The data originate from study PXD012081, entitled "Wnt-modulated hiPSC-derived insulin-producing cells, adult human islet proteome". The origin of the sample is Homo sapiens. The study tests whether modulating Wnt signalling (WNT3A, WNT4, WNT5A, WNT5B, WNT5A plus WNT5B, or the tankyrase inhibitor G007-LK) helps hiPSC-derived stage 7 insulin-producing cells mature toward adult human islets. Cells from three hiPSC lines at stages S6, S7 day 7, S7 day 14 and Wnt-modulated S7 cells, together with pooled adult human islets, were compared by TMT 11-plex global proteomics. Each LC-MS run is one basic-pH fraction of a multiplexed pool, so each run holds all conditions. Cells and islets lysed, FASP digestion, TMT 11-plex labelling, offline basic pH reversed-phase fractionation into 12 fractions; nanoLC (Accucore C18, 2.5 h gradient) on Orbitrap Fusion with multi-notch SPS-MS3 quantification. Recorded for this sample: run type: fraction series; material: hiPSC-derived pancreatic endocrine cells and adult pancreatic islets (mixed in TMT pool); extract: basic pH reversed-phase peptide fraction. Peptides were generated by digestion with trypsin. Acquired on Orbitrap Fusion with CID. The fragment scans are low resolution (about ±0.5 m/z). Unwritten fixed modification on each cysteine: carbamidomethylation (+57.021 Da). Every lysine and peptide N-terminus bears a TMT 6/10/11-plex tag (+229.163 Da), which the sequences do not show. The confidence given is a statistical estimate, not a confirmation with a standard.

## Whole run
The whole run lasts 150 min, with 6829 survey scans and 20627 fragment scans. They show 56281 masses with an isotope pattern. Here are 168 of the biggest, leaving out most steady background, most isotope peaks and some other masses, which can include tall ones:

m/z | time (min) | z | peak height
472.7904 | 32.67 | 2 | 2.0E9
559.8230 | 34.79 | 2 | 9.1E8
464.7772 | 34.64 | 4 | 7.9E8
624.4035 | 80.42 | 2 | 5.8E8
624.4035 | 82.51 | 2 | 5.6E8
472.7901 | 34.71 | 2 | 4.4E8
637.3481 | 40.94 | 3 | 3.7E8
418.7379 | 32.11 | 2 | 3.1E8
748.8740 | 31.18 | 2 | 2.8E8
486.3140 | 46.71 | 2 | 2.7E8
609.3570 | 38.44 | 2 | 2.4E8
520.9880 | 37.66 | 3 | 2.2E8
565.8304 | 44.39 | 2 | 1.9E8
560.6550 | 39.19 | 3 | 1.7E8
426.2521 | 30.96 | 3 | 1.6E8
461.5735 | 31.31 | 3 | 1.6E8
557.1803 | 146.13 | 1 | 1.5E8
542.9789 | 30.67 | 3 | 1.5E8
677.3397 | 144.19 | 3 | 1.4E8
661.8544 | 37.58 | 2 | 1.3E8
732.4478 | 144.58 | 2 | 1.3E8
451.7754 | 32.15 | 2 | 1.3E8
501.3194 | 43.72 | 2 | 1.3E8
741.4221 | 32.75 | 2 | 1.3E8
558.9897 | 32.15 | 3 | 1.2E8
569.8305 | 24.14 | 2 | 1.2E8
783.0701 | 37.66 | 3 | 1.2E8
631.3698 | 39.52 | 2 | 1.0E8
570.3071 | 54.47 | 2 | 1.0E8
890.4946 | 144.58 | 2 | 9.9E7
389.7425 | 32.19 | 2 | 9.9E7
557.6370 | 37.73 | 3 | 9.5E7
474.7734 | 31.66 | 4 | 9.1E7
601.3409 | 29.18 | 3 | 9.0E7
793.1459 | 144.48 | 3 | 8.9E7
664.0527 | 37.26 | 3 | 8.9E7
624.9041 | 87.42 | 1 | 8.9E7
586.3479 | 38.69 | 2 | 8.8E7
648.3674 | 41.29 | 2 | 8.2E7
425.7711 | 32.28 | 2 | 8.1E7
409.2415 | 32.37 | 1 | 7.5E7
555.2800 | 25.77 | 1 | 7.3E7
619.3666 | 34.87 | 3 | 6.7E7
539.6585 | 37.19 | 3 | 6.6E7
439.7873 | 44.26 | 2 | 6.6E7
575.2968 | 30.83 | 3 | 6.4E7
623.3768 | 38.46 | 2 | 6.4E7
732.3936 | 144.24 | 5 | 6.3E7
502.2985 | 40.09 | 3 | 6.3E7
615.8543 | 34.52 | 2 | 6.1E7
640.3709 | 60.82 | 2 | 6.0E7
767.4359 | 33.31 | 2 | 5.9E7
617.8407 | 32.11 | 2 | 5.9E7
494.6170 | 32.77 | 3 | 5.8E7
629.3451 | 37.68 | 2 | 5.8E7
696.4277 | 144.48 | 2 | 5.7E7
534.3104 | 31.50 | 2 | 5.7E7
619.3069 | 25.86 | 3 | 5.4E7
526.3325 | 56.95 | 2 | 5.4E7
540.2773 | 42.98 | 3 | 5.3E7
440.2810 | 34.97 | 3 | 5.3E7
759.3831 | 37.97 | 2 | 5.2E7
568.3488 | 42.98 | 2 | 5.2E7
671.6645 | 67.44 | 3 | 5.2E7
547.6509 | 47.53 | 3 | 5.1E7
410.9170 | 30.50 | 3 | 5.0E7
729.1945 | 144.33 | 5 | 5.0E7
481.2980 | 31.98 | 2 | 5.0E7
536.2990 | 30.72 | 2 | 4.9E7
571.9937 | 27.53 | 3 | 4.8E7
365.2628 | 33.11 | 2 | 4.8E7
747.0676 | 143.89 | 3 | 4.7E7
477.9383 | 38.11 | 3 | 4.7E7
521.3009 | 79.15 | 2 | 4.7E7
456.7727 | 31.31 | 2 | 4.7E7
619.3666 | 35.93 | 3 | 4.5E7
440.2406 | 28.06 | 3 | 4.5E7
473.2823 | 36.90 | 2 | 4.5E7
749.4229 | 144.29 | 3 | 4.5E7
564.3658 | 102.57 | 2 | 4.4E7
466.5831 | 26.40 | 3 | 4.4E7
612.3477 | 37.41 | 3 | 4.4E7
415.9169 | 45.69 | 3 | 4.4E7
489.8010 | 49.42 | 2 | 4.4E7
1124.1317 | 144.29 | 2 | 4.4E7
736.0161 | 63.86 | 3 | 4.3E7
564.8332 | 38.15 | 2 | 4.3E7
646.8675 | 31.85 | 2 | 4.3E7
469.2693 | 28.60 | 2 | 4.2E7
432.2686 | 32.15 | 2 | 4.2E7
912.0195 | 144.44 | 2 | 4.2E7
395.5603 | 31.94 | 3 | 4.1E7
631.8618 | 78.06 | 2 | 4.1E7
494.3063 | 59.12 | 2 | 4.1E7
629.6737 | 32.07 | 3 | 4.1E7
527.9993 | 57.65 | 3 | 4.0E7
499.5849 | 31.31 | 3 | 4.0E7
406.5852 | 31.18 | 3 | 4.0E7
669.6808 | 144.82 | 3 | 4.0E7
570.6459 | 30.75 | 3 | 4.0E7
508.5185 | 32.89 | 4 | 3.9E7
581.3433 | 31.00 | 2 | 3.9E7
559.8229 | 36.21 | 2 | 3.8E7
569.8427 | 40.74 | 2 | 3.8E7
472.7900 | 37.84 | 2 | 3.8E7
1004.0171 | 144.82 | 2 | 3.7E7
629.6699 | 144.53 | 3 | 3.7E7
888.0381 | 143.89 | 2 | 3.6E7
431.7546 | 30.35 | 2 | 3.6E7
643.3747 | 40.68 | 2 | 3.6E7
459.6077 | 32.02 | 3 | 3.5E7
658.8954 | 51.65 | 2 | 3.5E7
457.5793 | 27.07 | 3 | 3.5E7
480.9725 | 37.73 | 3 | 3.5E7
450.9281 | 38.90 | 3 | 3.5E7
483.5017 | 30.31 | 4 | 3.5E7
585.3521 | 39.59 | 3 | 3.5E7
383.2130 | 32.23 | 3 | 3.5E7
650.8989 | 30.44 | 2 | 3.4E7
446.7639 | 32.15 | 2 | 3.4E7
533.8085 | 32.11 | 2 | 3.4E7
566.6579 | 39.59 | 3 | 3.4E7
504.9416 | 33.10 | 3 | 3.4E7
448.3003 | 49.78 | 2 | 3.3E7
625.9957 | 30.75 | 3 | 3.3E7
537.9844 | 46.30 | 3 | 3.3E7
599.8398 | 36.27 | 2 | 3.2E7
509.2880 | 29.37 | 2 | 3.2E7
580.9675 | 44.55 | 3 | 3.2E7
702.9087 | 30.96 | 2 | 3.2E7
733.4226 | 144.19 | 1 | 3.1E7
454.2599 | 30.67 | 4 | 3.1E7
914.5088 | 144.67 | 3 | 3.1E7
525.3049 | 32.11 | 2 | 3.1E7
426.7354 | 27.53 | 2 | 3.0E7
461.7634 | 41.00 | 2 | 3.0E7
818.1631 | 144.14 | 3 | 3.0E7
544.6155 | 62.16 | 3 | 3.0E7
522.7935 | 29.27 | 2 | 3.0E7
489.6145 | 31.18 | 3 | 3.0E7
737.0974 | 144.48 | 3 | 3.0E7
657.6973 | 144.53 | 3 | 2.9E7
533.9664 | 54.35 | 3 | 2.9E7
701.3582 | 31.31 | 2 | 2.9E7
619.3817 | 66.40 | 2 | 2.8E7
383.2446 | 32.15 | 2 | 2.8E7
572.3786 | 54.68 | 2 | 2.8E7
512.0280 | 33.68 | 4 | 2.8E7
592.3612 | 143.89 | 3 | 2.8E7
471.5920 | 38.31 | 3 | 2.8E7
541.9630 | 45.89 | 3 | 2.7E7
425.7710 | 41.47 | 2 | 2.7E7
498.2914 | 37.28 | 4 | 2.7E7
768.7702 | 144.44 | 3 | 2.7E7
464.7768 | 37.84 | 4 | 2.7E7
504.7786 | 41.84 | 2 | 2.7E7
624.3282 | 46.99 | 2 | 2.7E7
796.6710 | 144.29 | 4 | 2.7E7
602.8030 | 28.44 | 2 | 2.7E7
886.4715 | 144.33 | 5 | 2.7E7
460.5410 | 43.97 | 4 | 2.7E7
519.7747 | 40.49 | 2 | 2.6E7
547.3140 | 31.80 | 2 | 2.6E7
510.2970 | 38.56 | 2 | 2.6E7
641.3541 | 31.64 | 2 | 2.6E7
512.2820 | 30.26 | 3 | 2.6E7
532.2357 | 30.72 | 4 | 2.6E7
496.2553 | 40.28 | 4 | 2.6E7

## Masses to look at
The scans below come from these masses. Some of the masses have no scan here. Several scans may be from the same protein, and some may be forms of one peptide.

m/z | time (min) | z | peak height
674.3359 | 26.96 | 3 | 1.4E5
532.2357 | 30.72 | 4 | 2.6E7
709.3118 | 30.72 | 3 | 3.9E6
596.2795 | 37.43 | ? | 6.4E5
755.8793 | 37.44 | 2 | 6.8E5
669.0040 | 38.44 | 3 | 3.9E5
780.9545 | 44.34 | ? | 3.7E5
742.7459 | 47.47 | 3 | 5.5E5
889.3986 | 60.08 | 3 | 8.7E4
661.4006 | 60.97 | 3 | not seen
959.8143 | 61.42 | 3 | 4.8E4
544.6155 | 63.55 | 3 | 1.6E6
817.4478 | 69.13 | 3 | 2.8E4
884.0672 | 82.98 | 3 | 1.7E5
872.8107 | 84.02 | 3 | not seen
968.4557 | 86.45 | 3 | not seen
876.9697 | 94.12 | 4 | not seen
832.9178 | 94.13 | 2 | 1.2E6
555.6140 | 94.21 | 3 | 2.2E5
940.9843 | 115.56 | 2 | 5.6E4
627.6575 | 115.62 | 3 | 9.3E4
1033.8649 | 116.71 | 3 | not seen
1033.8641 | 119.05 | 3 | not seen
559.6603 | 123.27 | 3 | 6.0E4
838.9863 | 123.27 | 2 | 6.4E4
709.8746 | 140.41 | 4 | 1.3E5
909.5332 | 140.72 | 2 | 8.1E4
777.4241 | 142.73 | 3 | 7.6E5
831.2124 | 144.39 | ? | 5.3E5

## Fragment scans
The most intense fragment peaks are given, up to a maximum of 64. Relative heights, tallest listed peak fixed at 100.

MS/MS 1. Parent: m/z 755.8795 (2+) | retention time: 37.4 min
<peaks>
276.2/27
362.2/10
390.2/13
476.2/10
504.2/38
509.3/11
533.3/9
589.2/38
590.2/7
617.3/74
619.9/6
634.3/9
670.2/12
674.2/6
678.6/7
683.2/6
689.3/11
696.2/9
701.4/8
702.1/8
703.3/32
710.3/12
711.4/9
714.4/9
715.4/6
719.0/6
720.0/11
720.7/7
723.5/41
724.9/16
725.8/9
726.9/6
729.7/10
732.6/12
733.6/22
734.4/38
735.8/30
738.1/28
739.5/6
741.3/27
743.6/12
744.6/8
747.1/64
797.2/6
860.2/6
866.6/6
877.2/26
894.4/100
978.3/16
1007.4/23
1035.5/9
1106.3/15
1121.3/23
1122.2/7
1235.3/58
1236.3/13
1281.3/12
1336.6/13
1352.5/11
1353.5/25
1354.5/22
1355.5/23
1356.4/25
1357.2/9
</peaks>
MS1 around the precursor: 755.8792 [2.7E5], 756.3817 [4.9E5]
Best match: CNLPYTGAETR, near certain, 99%
Explained peaks: {"276.2": "y2", "362.2": "a1", "390.2": "b1", "476.2": "y4 or a2", "504.2": "b2 or y9^2", "533.3": "y5", "589.2": "a3", "617.3": "b3", "634.3": "y6", "696.2": "b4-18", "714.4": "b4", "747.1": "parent-18^2", "797.2": "y7", "860.2": "b5-17", "877.2": "b5 or y8-17", "894.4": "y8", "978.3": "b6", "1007.4": "y9", "1035.5": "b7", "1106.3": "b8", "1121.3": "y10", "1122.2": "y10 M+1", "1235.3": "b9", "1236.3": "b9 M+1", "1336.6": "b10"}

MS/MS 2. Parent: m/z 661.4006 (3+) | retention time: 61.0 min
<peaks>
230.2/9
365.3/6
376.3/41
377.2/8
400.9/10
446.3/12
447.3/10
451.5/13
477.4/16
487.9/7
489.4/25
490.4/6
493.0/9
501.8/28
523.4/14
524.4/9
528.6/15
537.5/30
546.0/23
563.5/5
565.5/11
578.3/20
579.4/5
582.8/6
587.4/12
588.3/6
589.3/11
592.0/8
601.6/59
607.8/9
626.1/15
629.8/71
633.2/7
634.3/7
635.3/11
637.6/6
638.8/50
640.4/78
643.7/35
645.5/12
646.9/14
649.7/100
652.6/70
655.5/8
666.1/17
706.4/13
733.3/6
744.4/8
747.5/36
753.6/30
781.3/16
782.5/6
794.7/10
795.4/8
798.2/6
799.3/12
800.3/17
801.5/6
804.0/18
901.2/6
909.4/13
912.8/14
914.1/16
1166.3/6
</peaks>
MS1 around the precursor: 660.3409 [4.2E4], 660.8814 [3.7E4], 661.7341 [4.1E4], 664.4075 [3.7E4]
Best match: KAAATTAQEYLK, near certain, 99%
Explained peaks: {"365.3": "b3^2", "376.3": "y1", "377.2": "y1 M+1", "400.9": "b4^2", "451.5": "b5^2", "489.4": "y2", "490.4": "y2 M+1", "493.0": "b6-18^2", "501.8": "b6^2", "528.6": "b7-18^2", "537.5": "b7^2", "582.8": "y8-18^2", "587.4": "b1", "592.0": "y8^2", "601.6": "b8^2", "634.3": "y3-18", "635.3": "y3-17", "640.4": "b2-18", "652.6": "y3", "655.5": "parent-18^3", "666.1": "b9^2", "747.5": "b10^2", "781.3": "y4", "804.0": "b11^2", "909.4": "y5"}

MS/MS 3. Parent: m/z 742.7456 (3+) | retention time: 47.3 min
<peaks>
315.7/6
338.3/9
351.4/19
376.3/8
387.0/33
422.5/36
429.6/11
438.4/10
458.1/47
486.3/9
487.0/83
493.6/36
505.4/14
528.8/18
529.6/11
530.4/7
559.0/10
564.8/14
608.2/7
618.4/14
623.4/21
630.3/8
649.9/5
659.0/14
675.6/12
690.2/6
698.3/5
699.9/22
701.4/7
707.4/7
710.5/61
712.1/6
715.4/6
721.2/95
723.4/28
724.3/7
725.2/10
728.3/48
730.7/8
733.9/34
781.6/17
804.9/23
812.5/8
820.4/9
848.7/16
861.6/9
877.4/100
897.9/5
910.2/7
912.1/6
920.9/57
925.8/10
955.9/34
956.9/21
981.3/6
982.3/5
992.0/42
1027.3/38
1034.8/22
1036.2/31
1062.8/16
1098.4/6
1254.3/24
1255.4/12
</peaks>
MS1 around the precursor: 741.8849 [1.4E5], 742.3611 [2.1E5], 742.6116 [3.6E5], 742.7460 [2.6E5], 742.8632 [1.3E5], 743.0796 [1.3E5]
Best match: KAAQN(+0.98)SGEAEYIEK, likely, 75%; or KAAQ(+0.98)NSGEAEYIEK, long shot, 15%
Explained peaks for the leading candidate: {"376.3": "y1", "429.6": "b4^2", "487.0": "b5^2", "505.4": "y2", "559.0": "b7^2", "618.4": "y3", "623.4": "b8^2", "630.3": "a2", "649.9": "b9-18^2", "659.0": "b9^2", "701.4": "a3", "723.4": "b10^2", "781.6": "y4", "804.9": "b11^2", "820.4": "y13^2", "861.6": "b12^2", "925.8": "b13^2"}

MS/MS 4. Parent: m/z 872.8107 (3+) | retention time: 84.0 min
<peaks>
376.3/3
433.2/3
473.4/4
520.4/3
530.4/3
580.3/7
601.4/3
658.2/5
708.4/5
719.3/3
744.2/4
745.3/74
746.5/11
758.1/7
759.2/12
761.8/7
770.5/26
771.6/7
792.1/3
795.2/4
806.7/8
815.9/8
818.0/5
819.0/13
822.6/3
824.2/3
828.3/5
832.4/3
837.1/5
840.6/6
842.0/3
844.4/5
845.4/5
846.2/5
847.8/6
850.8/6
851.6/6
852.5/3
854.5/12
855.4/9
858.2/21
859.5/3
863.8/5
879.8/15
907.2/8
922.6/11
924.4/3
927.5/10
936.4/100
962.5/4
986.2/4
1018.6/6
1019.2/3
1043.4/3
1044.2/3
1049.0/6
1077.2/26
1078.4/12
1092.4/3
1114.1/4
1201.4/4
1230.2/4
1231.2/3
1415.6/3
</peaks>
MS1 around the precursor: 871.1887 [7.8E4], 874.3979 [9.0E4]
Best match: HNVPDDGLPLQSQQLPQSGK, near certain, 99%
Explained peaks: {"376.3": "y1", "433.2": "y2", "580.3": "b3", "745.3": "y5", "746.5": "y5 M+1", "770.5": "y12^2", "792.1": "b5", "806.7": "b13-18^2", "815.9": "b13^2", "858.2": "y6", "879.8": "b14^2", "907.2": "b6", "927.5": "b15-18^2", "936.4": "b15^2", "1049.0": "b17^2", "1077.2": "b8", "1078.4": "b8 M+1", "1092.4": "b18^2", "1201.4": "y9", "1415.6": "b11"}

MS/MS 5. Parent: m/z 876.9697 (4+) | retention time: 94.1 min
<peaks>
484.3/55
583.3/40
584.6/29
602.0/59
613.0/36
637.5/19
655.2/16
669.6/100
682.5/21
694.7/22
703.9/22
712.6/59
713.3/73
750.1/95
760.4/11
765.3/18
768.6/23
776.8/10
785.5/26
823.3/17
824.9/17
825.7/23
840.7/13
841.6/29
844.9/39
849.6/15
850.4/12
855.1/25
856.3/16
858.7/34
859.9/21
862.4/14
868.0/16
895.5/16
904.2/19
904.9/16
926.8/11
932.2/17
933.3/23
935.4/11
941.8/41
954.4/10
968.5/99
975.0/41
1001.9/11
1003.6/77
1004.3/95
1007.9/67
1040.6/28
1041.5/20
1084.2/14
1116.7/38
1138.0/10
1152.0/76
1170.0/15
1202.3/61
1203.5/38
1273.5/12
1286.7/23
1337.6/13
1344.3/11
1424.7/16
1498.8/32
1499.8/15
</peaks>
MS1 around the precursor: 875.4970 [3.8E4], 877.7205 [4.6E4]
Best match: RVASGPSPGEGISPQSAQAPQAPGDNHVVPVLR, near certain, 99%
Explained peaks: {"484.3": "y4", "583.3": "y5", "602.0": "y11^2", "613.0": "b11^2", "637.5": "y12^2", "669.6": "b12^2", "682.5": "y6", "694.7": "y20^3", "713.3": "b13^2", "750.1": "y14^2", "785.5": "y15^2", "823.3": "y24^3", "825.7": "b15^2", "849.6": "y16^2", "895.5": "b17-18^2", "904.9": "b17^2", "933.3": "y8", "968.5": "b18^2", "975.0": "b28^3", "1004.3": "b19^2", "1007.9": "y31^3 or b29^3", "1116.7": "b21^2", "1152.0": "b22^2", "1170.0": "y23^2", "1273.5": "y12", "1286.7": "b25^2", "1337.6": "b12", "1424.7": "b13", "1498.8": "y14", "1499.8": "y14 M+1"}

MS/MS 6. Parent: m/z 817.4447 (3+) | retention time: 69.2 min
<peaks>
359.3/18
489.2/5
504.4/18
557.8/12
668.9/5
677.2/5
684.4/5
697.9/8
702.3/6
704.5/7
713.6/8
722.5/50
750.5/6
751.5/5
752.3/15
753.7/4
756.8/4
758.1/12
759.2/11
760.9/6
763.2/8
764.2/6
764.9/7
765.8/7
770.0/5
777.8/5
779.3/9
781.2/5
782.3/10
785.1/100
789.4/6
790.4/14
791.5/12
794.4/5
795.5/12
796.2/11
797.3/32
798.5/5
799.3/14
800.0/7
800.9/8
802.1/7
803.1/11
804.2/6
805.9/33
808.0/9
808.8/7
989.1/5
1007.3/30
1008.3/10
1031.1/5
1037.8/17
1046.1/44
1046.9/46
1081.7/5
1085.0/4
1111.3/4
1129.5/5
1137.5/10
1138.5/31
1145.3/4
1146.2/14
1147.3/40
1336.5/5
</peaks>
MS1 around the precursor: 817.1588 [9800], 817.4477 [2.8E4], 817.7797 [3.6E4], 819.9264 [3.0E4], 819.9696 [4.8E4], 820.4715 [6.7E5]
Best match: SKFADLSEAANRNNDALR, near certain, 99%
Explained peaks: {"359.3": "y3", "504.4": "b5^2", "557.8": "y10^2", "668.9": "b8^2", "684.4": "y6-18", "702.3": "y6", "704.5": "b9^2", "713.6": "y13-18^2", "722.5": "y13^2", "797.3": "b11^2", "989.1": "b14^2", "1007.3": "b5", "1008.3": "b5 M+1", "1037.8": "b15-18^2", "1046.9": "b15^2", "1138.5": "b17^2"}

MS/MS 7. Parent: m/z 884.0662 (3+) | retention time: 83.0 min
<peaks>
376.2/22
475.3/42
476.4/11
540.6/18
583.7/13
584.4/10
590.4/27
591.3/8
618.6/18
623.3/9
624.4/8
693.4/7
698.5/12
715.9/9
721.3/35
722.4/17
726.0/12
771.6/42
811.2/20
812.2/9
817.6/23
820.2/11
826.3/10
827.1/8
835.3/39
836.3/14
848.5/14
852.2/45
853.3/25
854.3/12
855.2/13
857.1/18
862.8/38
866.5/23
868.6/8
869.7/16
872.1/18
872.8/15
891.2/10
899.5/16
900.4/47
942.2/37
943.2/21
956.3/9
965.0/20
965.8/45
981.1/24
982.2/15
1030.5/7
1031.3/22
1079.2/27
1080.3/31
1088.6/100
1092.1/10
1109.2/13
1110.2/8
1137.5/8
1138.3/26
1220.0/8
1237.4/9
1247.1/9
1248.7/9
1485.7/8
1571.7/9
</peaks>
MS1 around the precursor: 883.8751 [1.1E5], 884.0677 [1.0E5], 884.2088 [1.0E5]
Best match: TYEGMMHSSCQQEMMDVK, near certain, 99%
Explained peaks: {"376.2": "y1", "475.3": "y2", "476.4": "y2 M+1", "583.7": "b8^2", "590.4": "y3", "591.3": "y3 M+1", "623.3": "b3", "721.3": "y4", "722.4": "y4 M+1", "771.6": "b11^2", "811.2": "b5", "812.2": "b5 M+1", "826.3": "b12-18^2", "835.3": "b12^2", "852.2": "y5", "853.3": "y5 M+1", "855.2": "y12^2", "900.4": "b13^2", "942.2": "b6", "943.2": "b6 M+1", "956.3": "b14-18^2", "965.8": "b14^2", "981.1": "y6", "982.2": "y6 M+1", "1031.3": "b15^2", "1088.6": "b16^2", "1109.2": "y7", "1110.2": "y7 M+1", "1138.3": "b17^2 or a8", "1237.4": "y8", "1571.7": "y11"}

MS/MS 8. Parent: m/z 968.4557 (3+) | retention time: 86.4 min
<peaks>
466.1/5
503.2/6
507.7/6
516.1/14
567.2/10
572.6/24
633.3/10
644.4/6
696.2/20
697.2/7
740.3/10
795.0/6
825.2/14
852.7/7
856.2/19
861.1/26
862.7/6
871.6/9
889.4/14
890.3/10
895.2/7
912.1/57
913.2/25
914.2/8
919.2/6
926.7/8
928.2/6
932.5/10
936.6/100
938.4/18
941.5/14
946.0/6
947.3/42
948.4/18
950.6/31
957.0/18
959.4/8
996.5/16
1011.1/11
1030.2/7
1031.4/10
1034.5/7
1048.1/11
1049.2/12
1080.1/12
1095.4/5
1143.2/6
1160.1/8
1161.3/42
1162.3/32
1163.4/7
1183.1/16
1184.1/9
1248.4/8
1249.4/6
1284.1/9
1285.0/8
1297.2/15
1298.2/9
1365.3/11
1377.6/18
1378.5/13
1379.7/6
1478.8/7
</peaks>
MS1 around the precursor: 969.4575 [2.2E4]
Best match: FQGASNLTLSETQNGDVSEETM(+15.99)GSR, near certain, 99%
Explained peaks: {"466.1": "y4", "567.2": "y5", "696.2": "y6", "697.2": "y6 M+1", "740.3": "b12^2", "825.2": "y7", "861.1": "b14^2", "862.7": "y16-18^2", "871.6": "y16^2", "889.4": "b15^2", "895.2": "y8-17", "912.1": "y8", "913.2": "y8 M+1", "928.2": "y17^2", "947.3": "b7", "948.4": "b7 M+1", "996.5": "b17^2", "1011.1": "y9", "1048.1": "b8", "1095.4": "b19-18^2", "1161.3": "b9", "1162.3": "b9 M+1", "1183.1": "y11", "1184.1": "y11 M+1", "1248.4": "b10", "1249.4": "b10 M+1", "1284.1": "b22-18^2", "1297.2": "y12", "1298.2": "y12 M+1", "1365.3": "b24^2", "1377.6": "b11", "1378.5": "b11 M+1"}

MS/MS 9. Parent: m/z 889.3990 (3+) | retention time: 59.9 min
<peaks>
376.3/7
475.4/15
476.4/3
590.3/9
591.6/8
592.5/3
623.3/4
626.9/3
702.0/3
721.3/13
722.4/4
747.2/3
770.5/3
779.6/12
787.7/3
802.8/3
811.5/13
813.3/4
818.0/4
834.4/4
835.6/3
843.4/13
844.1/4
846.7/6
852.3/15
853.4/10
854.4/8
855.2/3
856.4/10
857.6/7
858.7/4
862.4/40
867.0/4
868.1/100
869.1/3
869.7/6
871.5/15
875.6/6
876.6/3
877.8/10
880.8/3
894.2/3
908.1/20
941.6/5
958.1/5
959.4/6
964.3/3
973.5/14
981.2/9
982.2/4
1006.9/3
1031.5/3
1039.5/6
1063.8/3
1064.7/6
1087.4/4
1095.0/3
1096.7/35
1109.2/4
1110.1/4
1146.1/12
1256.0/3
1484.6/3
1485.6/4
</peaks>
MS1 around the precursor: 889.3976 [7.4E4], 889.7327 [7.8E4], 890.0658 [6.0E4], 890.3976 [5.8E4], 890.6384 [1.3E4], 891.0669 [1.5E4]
Relative to scan 7, the neutral mass is about 16.00 Da heavier. Recurring here: that scan's b3, b5, y1, y2, y3, y4, y5 and y6. Moved by the same mass, divided by the ion's charge: that scan's b12^2 to 843.4, b13^2 to 908.1, b14^2 to 973.5, b16^2 to 1096.7.
Best match: TYEGMM(+15.99)HSSCQQEMMDVK, very likely, 85%; or TYEGM(+15.99)MHSSCQQEMMDVK, long shot, 10%
Explained peaks for the leading candidate: {"376.3": "y1", "475.4": "y2", "476.4": "y2 M+1", "590.3": "y3", "623.3": "b3", "721.3": "y4", "722.4": "y4 M+1", "779.6": "b11^2 or y17^3", "811.5": "b5", "843.4": "b12^2", "852.3": "y5", "853.4": "y5 M+1", "908.1": "b13^2", "973.5": "b14^2", "981.2": "y6", "982.2": "y6 M+1", "1096.7": "b16^2", "1146.1": "b17^2", "1484.6": "y10"}

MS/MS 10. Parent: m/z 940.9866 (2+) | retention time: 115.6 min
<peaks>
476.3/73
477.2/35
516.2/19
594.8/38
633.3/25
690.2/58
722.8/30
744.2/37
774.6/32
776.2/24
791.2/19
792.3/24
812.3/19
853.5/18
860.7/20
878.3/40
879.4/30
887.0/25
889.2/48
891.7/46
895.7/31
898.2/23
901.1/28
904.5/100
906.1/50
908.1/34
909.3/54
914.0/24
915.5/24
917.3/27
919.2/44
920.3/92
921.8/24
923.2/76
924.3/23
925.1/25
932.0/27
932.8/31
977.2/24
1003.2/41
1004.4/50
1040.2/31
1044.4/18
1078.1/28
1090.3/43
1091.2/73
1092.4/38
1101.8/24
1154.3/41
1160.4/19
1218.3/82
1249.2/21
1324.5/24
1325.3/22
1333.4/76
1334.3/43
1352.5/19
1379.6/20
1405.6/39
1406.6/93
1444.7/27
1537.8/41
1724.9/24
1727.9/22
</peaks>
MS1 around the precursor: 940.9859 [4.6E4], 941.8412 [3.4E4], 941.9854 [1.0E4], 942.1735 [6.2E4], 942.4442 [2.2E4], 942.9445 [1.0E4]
Best match: DGQCTLVSSLDSTLR, very likely, 90%
Explained peaks: {"476.3": "y4", "690.2": "b4", "791.2": "b5 or y7", "878.3": "y8", "904.5": "b6", "932.0": "parent-18^2", "977.2": "y9", "1003.2": "b7", "1090.3": "b8 or y10", "1160.4": "b9-17", "1405.6": "b11"}

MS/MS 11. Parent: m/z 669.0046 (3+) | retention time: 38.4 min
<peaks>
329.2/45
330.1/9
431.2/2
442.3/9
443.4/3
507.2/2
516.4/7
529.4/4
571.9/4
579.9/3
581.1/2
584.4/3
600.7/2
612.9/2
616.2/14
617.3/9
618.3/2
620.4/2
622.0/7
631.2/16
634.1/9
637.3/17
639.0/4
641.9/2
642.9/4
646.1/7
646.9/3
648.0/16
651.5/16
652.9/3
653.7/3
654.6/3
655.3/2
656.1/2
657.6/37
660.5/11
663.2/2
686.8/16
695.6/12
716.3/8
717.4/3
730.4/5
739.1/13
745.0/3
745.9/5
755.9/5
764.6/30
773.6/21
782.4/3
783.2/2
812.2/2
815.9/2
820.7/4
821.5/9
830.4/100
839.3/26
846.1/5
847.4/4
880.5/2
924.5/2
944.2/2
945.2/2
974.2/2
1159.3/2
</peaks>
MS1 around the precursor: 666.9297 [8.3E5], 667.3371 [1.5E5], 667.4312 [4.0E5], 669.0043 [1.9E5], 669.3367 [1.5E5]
Best match: MQQVGGNSQTESSLPGR, near certain, 99%
Explained peaks: {"329.2": "y3", "442.3": "y4", "443.4": "y4 M+1", "516.4": "b8^2", "529.4": "y5", "616.2": "y6", "631.2": "b10^2", "695.6": "b11^2", "716.3": "b4", "717.4": "b4 M+1", "739.1": "b12^2", "773.6": "b13-18^2 or b5", "782.4": "b13^2", "830.4": "b6", "839.3": "b14^2"}

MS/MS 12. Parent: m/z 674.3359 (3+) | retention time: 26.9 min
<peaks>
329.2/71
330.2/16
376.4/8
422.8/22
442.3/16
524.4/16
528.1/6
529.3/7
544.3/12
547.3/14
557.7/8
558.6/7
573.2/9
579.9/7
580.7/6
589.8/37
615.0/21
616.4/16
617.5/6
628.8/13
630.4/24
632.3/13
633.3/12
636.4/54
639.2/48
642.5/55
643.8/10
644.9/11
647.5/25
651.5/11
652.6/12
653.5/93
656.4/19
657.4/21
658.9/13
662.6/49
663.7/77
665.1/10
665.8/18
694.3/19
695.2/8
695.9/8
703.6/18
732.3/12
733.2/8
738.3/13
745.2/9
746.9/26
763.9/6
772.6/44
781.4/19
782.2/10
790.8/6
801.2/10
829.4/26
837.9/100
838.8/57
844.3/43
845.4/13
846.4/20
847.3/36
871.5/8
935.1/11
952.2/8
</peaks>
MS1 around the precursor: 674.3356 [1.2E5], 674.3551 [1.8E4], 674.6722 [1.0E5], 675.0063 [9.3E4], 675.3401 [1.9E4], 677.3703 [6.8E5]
Compared with scan 11, this peptide measures about 15.99 Da heavier. Recurring here: that scan's y3, y4, y5 and y6. Moved by the same mass, divided by the ion's charge: that scan's b4 to 732.3, b8^2 to 524.4, b10^2 to 639.2, b11^2 to 703.6, b12^2 to 746.9.
Best match: M(+15.99)QQVGGNSQTESSLPGR, near certain, 99%
Explained peaks: {"329.2": "y3", "442.3": "y4", "524.4": "b8^2", "529.3": "y5", "616.4": "y6", "617.5": "y6 M+1", "639.2": "b10^2", "703.6": "b11^2", "732.3": "b4", "745.2": "y7", "746.9": "b12^2", "829.4": "b6-17 or y8-17", "837.9": "b14-18^2", "846.4": "y8 or b6", "847.3": "b14^2"}

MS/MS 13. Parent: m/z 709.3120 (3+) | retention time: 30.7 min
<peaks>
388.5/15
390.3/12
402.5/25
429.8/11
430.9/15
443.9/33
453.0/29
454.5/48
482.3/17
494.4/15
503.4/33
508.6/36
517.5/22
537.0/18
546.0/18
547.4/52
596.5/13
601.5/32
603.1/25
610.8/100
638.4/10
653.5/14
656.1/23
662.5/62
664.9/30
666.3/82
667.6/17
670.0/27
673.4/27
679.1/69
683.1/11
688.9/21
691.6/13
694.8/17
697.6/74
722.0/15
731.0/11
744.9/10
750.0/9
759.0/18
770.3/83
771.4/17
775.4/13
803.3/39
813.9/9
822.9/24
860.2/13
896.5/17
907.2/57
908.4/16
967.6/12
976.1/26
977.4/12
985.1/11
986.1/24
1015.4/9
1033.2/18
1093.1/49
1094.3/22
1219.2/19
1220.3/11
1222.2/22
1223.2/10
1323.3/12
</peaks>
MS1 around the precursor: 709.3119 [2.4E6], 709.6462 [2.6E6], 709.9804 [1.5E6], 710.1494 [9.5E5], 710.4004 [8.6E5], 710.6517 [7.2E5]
Best match: CLYHTEGEHCQFCR, near certain, 99%
Explained peaks: {"390.3": "b1", "453.0": "b5^2 or b9^3", "454.5": "y6^2", "482.3": "y3", "503.4": "b2", "517.5": "b6^2", "546.0": "b7^2", "547.4": "y8^2", "601.5": "b8-18^2", "638.4": "a3", "662.5": "y10^2", "666.3": "b3", "679.1": "b9^2", "731.0": "y11^2", "750.0": "b10-18^2", "759.0": "b10^2", "770.3": "y5", "771.4": "y5 M+1", "775.4": "a4", "803.3": "b4", "813.9": "b11-18^2", "822.9": "b11^2", "896.5": "b12^2", "907.2": "y6", "1015.4": "b6-18", "1093.1": "y8", "1094.3": "y8 M+1", "1323.3": "y10"}

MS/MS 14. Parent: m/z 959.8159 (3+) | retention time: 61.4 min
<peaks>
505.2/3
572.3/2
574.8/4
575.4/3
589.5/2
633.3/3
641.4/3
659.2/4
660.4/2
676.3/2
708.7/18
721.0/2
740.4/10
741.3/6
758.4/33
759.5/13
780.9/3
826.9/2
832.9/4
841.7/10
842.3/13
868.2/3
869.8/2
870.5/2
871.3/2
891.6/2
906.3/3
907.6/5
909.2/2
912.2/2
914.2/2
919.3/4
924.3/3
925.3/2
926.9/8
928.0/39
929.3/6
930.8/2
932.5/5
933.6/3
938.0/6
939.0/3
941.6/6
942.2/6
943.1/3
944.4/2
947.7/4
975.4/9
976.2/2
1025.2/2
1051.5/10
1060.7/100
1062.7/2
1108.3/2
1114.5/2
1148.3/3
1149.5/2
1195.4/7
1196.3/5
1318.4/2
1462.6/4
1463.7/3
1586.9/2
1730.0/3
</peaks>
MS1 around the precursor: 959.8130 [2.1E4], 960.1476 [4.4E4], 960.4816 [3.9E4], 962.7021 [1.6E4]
Best match: QTISVP(+15.99)GPP(+15.99)GPP(+15.99)GPP(+15.99)GPP(+15.99)GTM(+15.99)GASSGVR, likely, 65%
Explained peaks: {"505.2": "y5", "572.3": "b3", "574.8": "y12^2", "633.3": "y7", "659.2": "b4", "708.7": "y15^2", "740.4": "b5-18", "758.4": "b5", "759.5": "b5 M+1", "842.3": "y18^2", "870.5": "y19^2", "926.9": "y20^2", "975.4": "y21^2", "1051.5": "y11 or y23-18^2", "1060.7": "y23^2", "1148.3": "y12", "1195.4": "b10", "1196.3": "b10 M+1", "1318.4": "y14", "1462.6": "b13", "1463.7": "b13 M+1"}

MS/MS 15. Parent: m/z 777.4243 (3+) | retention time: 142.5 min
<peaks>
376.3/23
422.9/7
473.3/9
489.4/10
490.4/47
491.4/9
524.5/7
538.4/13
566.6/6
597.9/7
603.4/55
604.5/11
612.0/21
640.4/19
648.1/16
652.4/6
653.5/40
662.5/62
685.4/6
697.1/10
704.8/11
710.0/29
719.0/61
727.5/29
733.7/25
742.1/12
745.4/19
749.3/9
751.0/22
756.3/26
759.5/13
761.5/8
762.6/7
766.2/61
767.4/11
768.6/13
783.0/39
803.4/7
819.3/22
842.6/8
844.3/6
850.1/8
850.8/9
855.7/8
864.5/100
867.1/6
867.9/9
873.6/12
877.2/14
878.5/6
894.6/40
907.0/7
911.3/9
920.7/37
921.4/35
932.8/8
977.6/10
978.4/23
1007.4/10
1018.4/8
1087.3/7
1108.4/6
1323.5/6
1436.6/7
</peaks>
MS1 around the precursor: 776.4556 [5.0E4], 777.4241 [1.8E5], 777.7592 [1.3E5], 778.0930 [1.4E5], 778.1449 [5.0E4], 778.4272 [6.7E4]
Best match: RSIEEACFTLQYLNK, near certain, 99%
Explained peaks: {"376.3": "y1", "422.9": "b5^2", "473.3": "b2", "490.4": "y2", "491.4": "y2 M+1", "538.4": "b7^2", "603.4": "y3", "604.5": "y3 M+1", "612.0": "b8^2", "653.5": "b9-18^2", "662.5": "b9^2", "710.0": "b10-18^2", "719.0": "b10^2", "783.0": "b11^2", "855.7": "b12-18^2", "864.5": "b12^2", "894.6": "y5", "921.4": "b13^2", "978.4": "b14^2", "1436.6": "b10"}

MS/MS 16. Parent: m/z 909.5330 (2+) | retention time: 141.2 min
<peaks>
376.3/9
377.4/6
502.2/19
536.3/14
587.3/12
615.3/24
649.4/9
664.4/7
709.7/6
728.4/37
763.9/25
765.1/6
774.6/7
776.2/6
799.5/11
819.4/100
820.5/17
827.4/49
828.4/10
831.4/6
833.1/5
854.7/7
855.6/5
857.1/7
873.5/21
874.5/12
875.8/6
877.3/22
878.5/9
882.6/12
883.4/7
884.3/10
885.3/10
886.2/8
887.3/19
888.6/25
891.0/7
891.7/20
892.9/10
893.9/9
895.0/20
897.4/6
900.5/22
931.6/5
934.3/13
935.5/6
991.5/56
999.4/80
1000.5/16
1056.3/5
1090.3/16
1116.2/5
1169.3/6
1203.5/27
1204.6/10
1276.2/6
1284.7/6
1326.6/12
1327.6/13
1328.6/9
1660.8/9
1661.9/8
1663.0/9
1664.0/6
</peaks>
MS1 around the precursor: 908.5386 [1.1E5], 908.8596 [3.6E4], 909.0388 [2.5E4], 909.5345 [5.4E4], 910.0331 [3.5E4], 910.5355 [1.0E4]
Best match: SANILVGN(+0.98)GLICK, near certain, 99%
Explained peaks: {"376.3": "y1", "502.2": "b3", "536.3": "y2", "587.3": "a4", "615.3": "b4", "649.4": "y3", "728.4": "b5", "799.5": "a6", "819.4": "y5", "820.5": "y5 M+1", "827.4": "b6", "828.4": "b6 M+1", "884.3": "b7", "900.5": "parent-18^2", "934.3": "y6", "991.5": "y7", "999.4": "b8", "1000.5": "b8 M+1", "1056.3": "b9", "1090.3": "y8", "1203.5": "y9", "1204.6": "y9 M+1"}

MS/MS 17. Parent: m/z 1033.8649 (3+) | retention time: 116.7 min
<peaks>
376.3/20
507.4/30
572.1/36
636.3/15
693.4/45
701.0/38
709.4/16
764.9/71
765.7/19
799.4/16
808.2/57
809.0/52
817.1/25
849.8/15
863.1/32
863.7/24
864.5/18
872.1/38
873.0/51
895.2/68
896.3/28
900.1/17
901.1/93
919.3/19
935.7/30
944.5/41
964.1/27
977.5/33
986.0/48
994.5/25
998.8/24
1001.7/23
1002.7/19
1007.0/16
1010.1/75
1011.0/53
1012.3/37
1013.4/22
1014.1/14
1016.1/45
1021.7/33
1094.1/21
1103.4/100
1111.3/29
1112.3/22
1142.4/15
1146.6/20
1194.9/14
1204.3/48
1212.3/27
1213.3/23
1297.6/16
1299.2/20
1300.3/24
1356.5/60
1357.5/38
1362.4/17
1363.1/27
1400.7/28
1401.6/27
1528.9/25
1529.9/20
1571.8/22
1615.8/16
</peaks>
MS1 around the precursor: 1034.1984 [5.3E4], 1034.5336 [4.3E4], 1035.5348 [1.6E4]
Best match: KIAELEEEQSQGSTTN(+0.98)SDWMK, very likely, 95%
Explained peaks: {"376.3": "y1", "507.4": "b5^2 or y2", "572.1": "b6^2", "636.3": "b7^2", "693.4": "y3", "701.0": "b8^2", "764.9": "b9^2", "799.4": "b10-18^2", "808.2": "y4", "872.1": "b11^2", "895.2": "y5", "896.3": "y5 M+1", "901.1": "b12^2", "944.5": "b13^2", "986.0": "b14-18^2", "1010.1": "y6", "1011.0": "y6 M+1", "1094.1": "b16-18^2", "1103.4": "b16^2", "1111.3": "y7", "1112.3": "y7 M+1", "1142.4": "b6", "1146.6": "b17^2", "1194.9": "b18-18^2", "1204.3": "b18^2", "1212.3": "y8", "1213.3": "y8 M+1", "1299.2": "y9", "1356.5": "y10", "1357.5": "y10 M+1", "1363.1": "b20^2", "1400.7": "b8", "1401.6": "b8 M+1", "1528.9": "b9", "1529.9": "b9 M+1", "1571.8": "y12", "1615.8": "b10"}

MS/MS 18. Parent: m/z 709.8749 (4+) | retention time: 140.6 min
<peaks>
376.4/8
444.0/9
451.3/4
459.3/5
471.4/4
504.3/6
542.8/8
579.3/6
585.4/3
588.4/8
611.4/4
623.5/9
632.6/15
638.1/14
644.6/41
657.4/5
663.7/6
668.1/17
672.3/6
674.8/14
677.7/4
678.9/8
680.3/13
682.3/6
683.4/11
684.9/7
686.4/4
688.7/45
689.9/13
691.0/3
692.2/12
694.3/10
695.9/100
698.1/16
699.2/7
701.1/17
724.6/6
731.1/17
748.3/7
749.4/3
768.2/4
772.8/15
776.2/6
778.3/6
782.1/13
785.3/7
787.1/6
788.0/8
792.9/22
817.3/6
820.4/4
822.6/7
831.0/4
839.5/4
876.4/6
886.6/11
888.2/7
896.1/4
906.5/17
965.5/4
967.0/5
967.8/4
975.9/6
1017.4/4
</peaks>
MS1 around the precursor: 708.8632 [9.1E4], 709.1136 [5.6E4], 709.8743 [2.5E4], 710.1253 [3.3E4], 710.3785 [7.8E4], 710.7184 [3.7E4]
Best match: QVQSLTCEVDALKGTN(+0.98)ESLER, very likely, 90%
Explained peaks: {"444.0": "b6^2", "504.3": "y4", "585.4": "b3", "632.6": "y9^2", "672.3": "b4", "688.7": "y10^2", "724.6": "y11^2", "731.1": "b11^2", "748.3": "y6", "749.4": "y6 M+1", "782.1": "y12^2", "886.6": "b6", "896.1": "y14^2", "906.5": "y8"}

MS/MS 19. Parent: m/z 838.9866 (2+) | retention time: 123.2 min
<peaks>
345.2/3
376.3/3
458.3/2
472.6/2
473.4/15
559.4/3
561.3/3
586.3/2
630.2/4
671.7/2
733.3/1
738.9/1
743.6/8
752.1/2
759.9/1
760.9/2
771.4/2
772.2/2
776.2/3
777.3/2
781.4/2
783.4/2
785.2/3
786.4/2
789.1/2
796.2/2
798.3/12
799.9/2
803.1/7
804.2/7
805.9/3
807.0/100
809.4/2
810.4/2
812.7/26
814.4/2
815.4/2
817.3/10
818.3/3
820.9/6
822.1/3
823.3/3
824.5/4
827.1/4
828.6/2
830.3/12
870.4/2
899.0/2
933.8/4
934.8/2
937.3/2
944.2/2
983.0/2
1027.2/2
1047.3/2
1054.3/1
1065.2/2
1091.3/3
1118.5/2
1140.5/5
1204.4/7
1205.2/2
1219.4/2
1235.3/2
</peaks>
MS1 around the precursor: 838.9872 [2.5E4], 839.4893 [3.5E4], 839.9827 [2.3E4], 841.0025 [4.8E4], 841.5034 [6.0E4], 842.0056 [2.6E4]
Best match: DLTALSNM(+15.99)LPK, near certain, 99%
Explained peaks: {"345.2": "b1", "376.3": "y1", "473.4": "y2", "559.4": "b3", "586.3": "y3", "630.2": "b4", "743.6": "b5", "812.7": "b6-18"}

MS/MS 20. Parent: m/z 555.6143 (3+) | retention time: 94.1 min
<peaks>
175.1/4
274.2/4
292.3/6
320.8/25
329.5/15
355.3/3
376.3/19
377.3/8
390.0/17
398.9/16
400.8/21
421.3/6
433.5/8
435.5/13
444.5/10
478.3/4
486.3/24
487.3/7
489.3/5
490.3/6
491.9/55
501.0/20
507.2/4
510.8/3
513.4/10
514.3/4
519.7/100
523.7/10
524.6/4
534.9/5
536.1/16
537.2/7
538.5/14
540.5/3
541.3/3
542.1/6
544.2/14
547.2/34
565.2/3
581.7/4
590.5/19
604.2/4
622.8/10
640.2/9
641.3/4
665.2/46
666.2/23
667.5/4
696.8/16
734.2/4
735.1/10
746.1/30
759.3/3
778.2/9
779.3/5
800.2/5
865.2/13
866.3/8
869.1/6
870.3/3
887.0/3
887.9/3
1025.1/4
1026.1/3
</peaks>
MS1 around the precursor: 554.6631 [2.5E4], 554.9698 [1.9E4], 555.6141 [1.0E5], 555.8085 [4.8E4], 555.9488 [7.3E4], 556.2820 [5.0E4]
Best match: AANPGCSLEDFVR, near certain, 99%
Explained peaks: {"175.1": "y1", "274.2": "y2", "390.0": "y6^2", "400.8": "b6^2", "433.5": "y7^2", "444.5": "b7^2", "486.3": "b3", "487.3": "b3 M+1", "491.9": "b8-18^2", "501.0": "b8^2", "513.4": "y8^2", "536.1": "y4", "537.2": "y4 M+1", "590.5": "y10^2", "622.8": "b10^2", "640.2": "b5", "641.3": "b5 M+1", "665.2": "y5", "666.2": "y5 M+1", "696.8": "b11^2", "746.1": "b12^2", "778.2": "y6", "779.3": "y6 M+1", "800.2": "b6", "865.2": "y7", "866.3": "y7 M+1"}

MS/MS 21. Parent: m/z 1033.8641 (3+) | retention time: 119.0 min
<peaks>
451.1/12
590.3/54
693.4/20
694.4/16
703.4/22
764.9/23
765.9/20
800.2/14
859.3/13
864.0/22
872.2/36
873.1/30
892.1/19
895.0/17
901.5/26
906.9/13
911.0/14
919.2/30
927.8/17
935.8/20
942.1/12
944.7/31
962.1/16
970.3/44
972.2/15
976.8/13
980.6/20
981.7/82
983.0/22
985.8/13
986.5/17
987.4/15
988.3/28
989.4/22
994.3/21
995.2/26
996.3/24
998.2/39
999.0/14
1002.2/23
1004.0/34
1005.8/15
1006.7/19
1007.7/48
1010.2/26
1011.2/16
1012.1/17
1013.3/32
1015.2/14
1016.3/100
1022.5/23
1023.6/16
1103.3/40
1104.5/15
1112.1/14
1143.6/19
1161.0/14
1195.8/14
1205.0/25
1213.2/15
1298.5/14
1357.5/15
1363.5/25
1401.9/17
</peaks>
Best match: none found

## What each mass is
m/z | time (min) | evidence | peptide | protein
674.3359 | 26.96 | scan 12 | M(+15.99)QQVGGNSQTESSLPGR | MAPK8IP3
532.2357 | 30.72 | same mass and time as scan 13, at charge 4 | CLYHTEGEHCQFCR | LAMB1
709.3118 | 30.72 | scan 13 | CLYHTEGEHCQFCR | LAMB1
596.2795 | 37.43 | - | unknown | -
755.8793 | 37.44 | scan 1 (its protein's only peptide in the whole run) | CNLPYTGAETR | LOXL3 (rests on one peptide)
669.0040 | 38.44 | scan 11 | MQQVGGNSQTESSLPGR | MAPK8IP3
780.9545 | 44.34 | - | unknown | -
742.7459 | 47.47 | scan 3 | KAAQN(+0.98)SGEAEYIEK (site uncertain) | LAMB1
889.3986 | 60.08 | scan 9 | TYEGMM(+15.99)HSSCQQEMMDVK (site uncertain) | LYPLA1
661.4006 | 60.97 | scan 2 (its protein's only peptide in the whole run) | KAAATTAQEYLK | VIL1 (rests on one peptide)
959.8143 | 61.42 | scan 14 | QTISVP(+15.99)GPP(+15.99)GPP(+15.99)GPP(+15.99)GPP(+15.99)GTM(+15.99)GASSGVR (uncertain) | COL18A1, if the peptide is right
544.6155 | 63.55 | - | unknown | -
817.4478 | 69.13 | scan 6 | SKFADLSEAANRNNDALR | VIM
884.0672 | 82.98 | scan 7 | TYEGMMHSSCQQEMMDVK | LYPLA1
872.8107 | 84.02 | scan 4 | HNVPDDGLPLQSQQLPQSGK | TFIP11
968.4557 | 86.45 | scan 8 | FQGASNLTLSETQNGDVSEETM(+15.99)GSR | DDX18
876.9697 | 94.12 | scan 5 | RVASGPSPGEGISPQSAQAPQAPGDNHVVPVLR | MVP
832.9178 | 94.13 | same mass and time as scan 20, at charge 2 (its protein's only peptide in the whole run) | AANPGCSLEDFVR | RAB3GAP1 (rests on one peptide)
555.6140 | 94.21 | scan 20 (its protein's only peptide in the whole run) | AANPGCSLEDFVR | RAB3GAP1 (rests on one peptide)
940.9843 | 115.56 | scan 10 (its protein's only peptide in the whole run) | DGQCTLVSSLDSTLR | WDR83 (rests on one peptide)
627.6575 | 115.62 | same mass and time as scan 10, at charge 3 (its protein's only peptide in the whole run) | DGQCTLVSSLDSTLR | WDR83 (rests on one peptide)
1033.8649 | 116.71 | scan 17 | KIAELEEEQSQGSTTN(+0.98)SDWMK | MAP1B
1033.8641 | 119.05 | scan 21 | unknown | -
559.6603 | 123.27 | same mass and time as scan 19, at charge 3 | DLTALSNM(+15.99)LPK | ANPEP
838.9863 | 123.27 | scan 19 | DLTALSNM(+15.99)LPK | ANPEP
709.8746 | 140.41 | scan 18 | QVQSLTCEVDALKGTN(+0.98)ESLER | VIM
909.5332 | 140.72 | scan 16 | SANILVGN(+0.98)GLICK | FYN
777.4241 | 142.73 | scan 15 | RSIEEACFTLQYLNK | MAP1B
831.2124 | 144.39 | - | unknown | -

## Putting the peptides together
- Scans 3 and 13: 2 peptides of Laminin subunit beta-1 (LAMB1, P07942). These scans cover residues 1000-1013 and 1661-1674 of its 1786 residues.
- Scans 6 and 18: 2 peptides of Vimentin (VIM, P08670). These scans cover residues 293-310 and 322-342 of its 466 residues.
- Scans 15 and 17: 2 peptides of Microtubule-associated protein 1B (MAP1B, P46821). These scans cover residues 327-347 and 376-390 of its 2468 residues.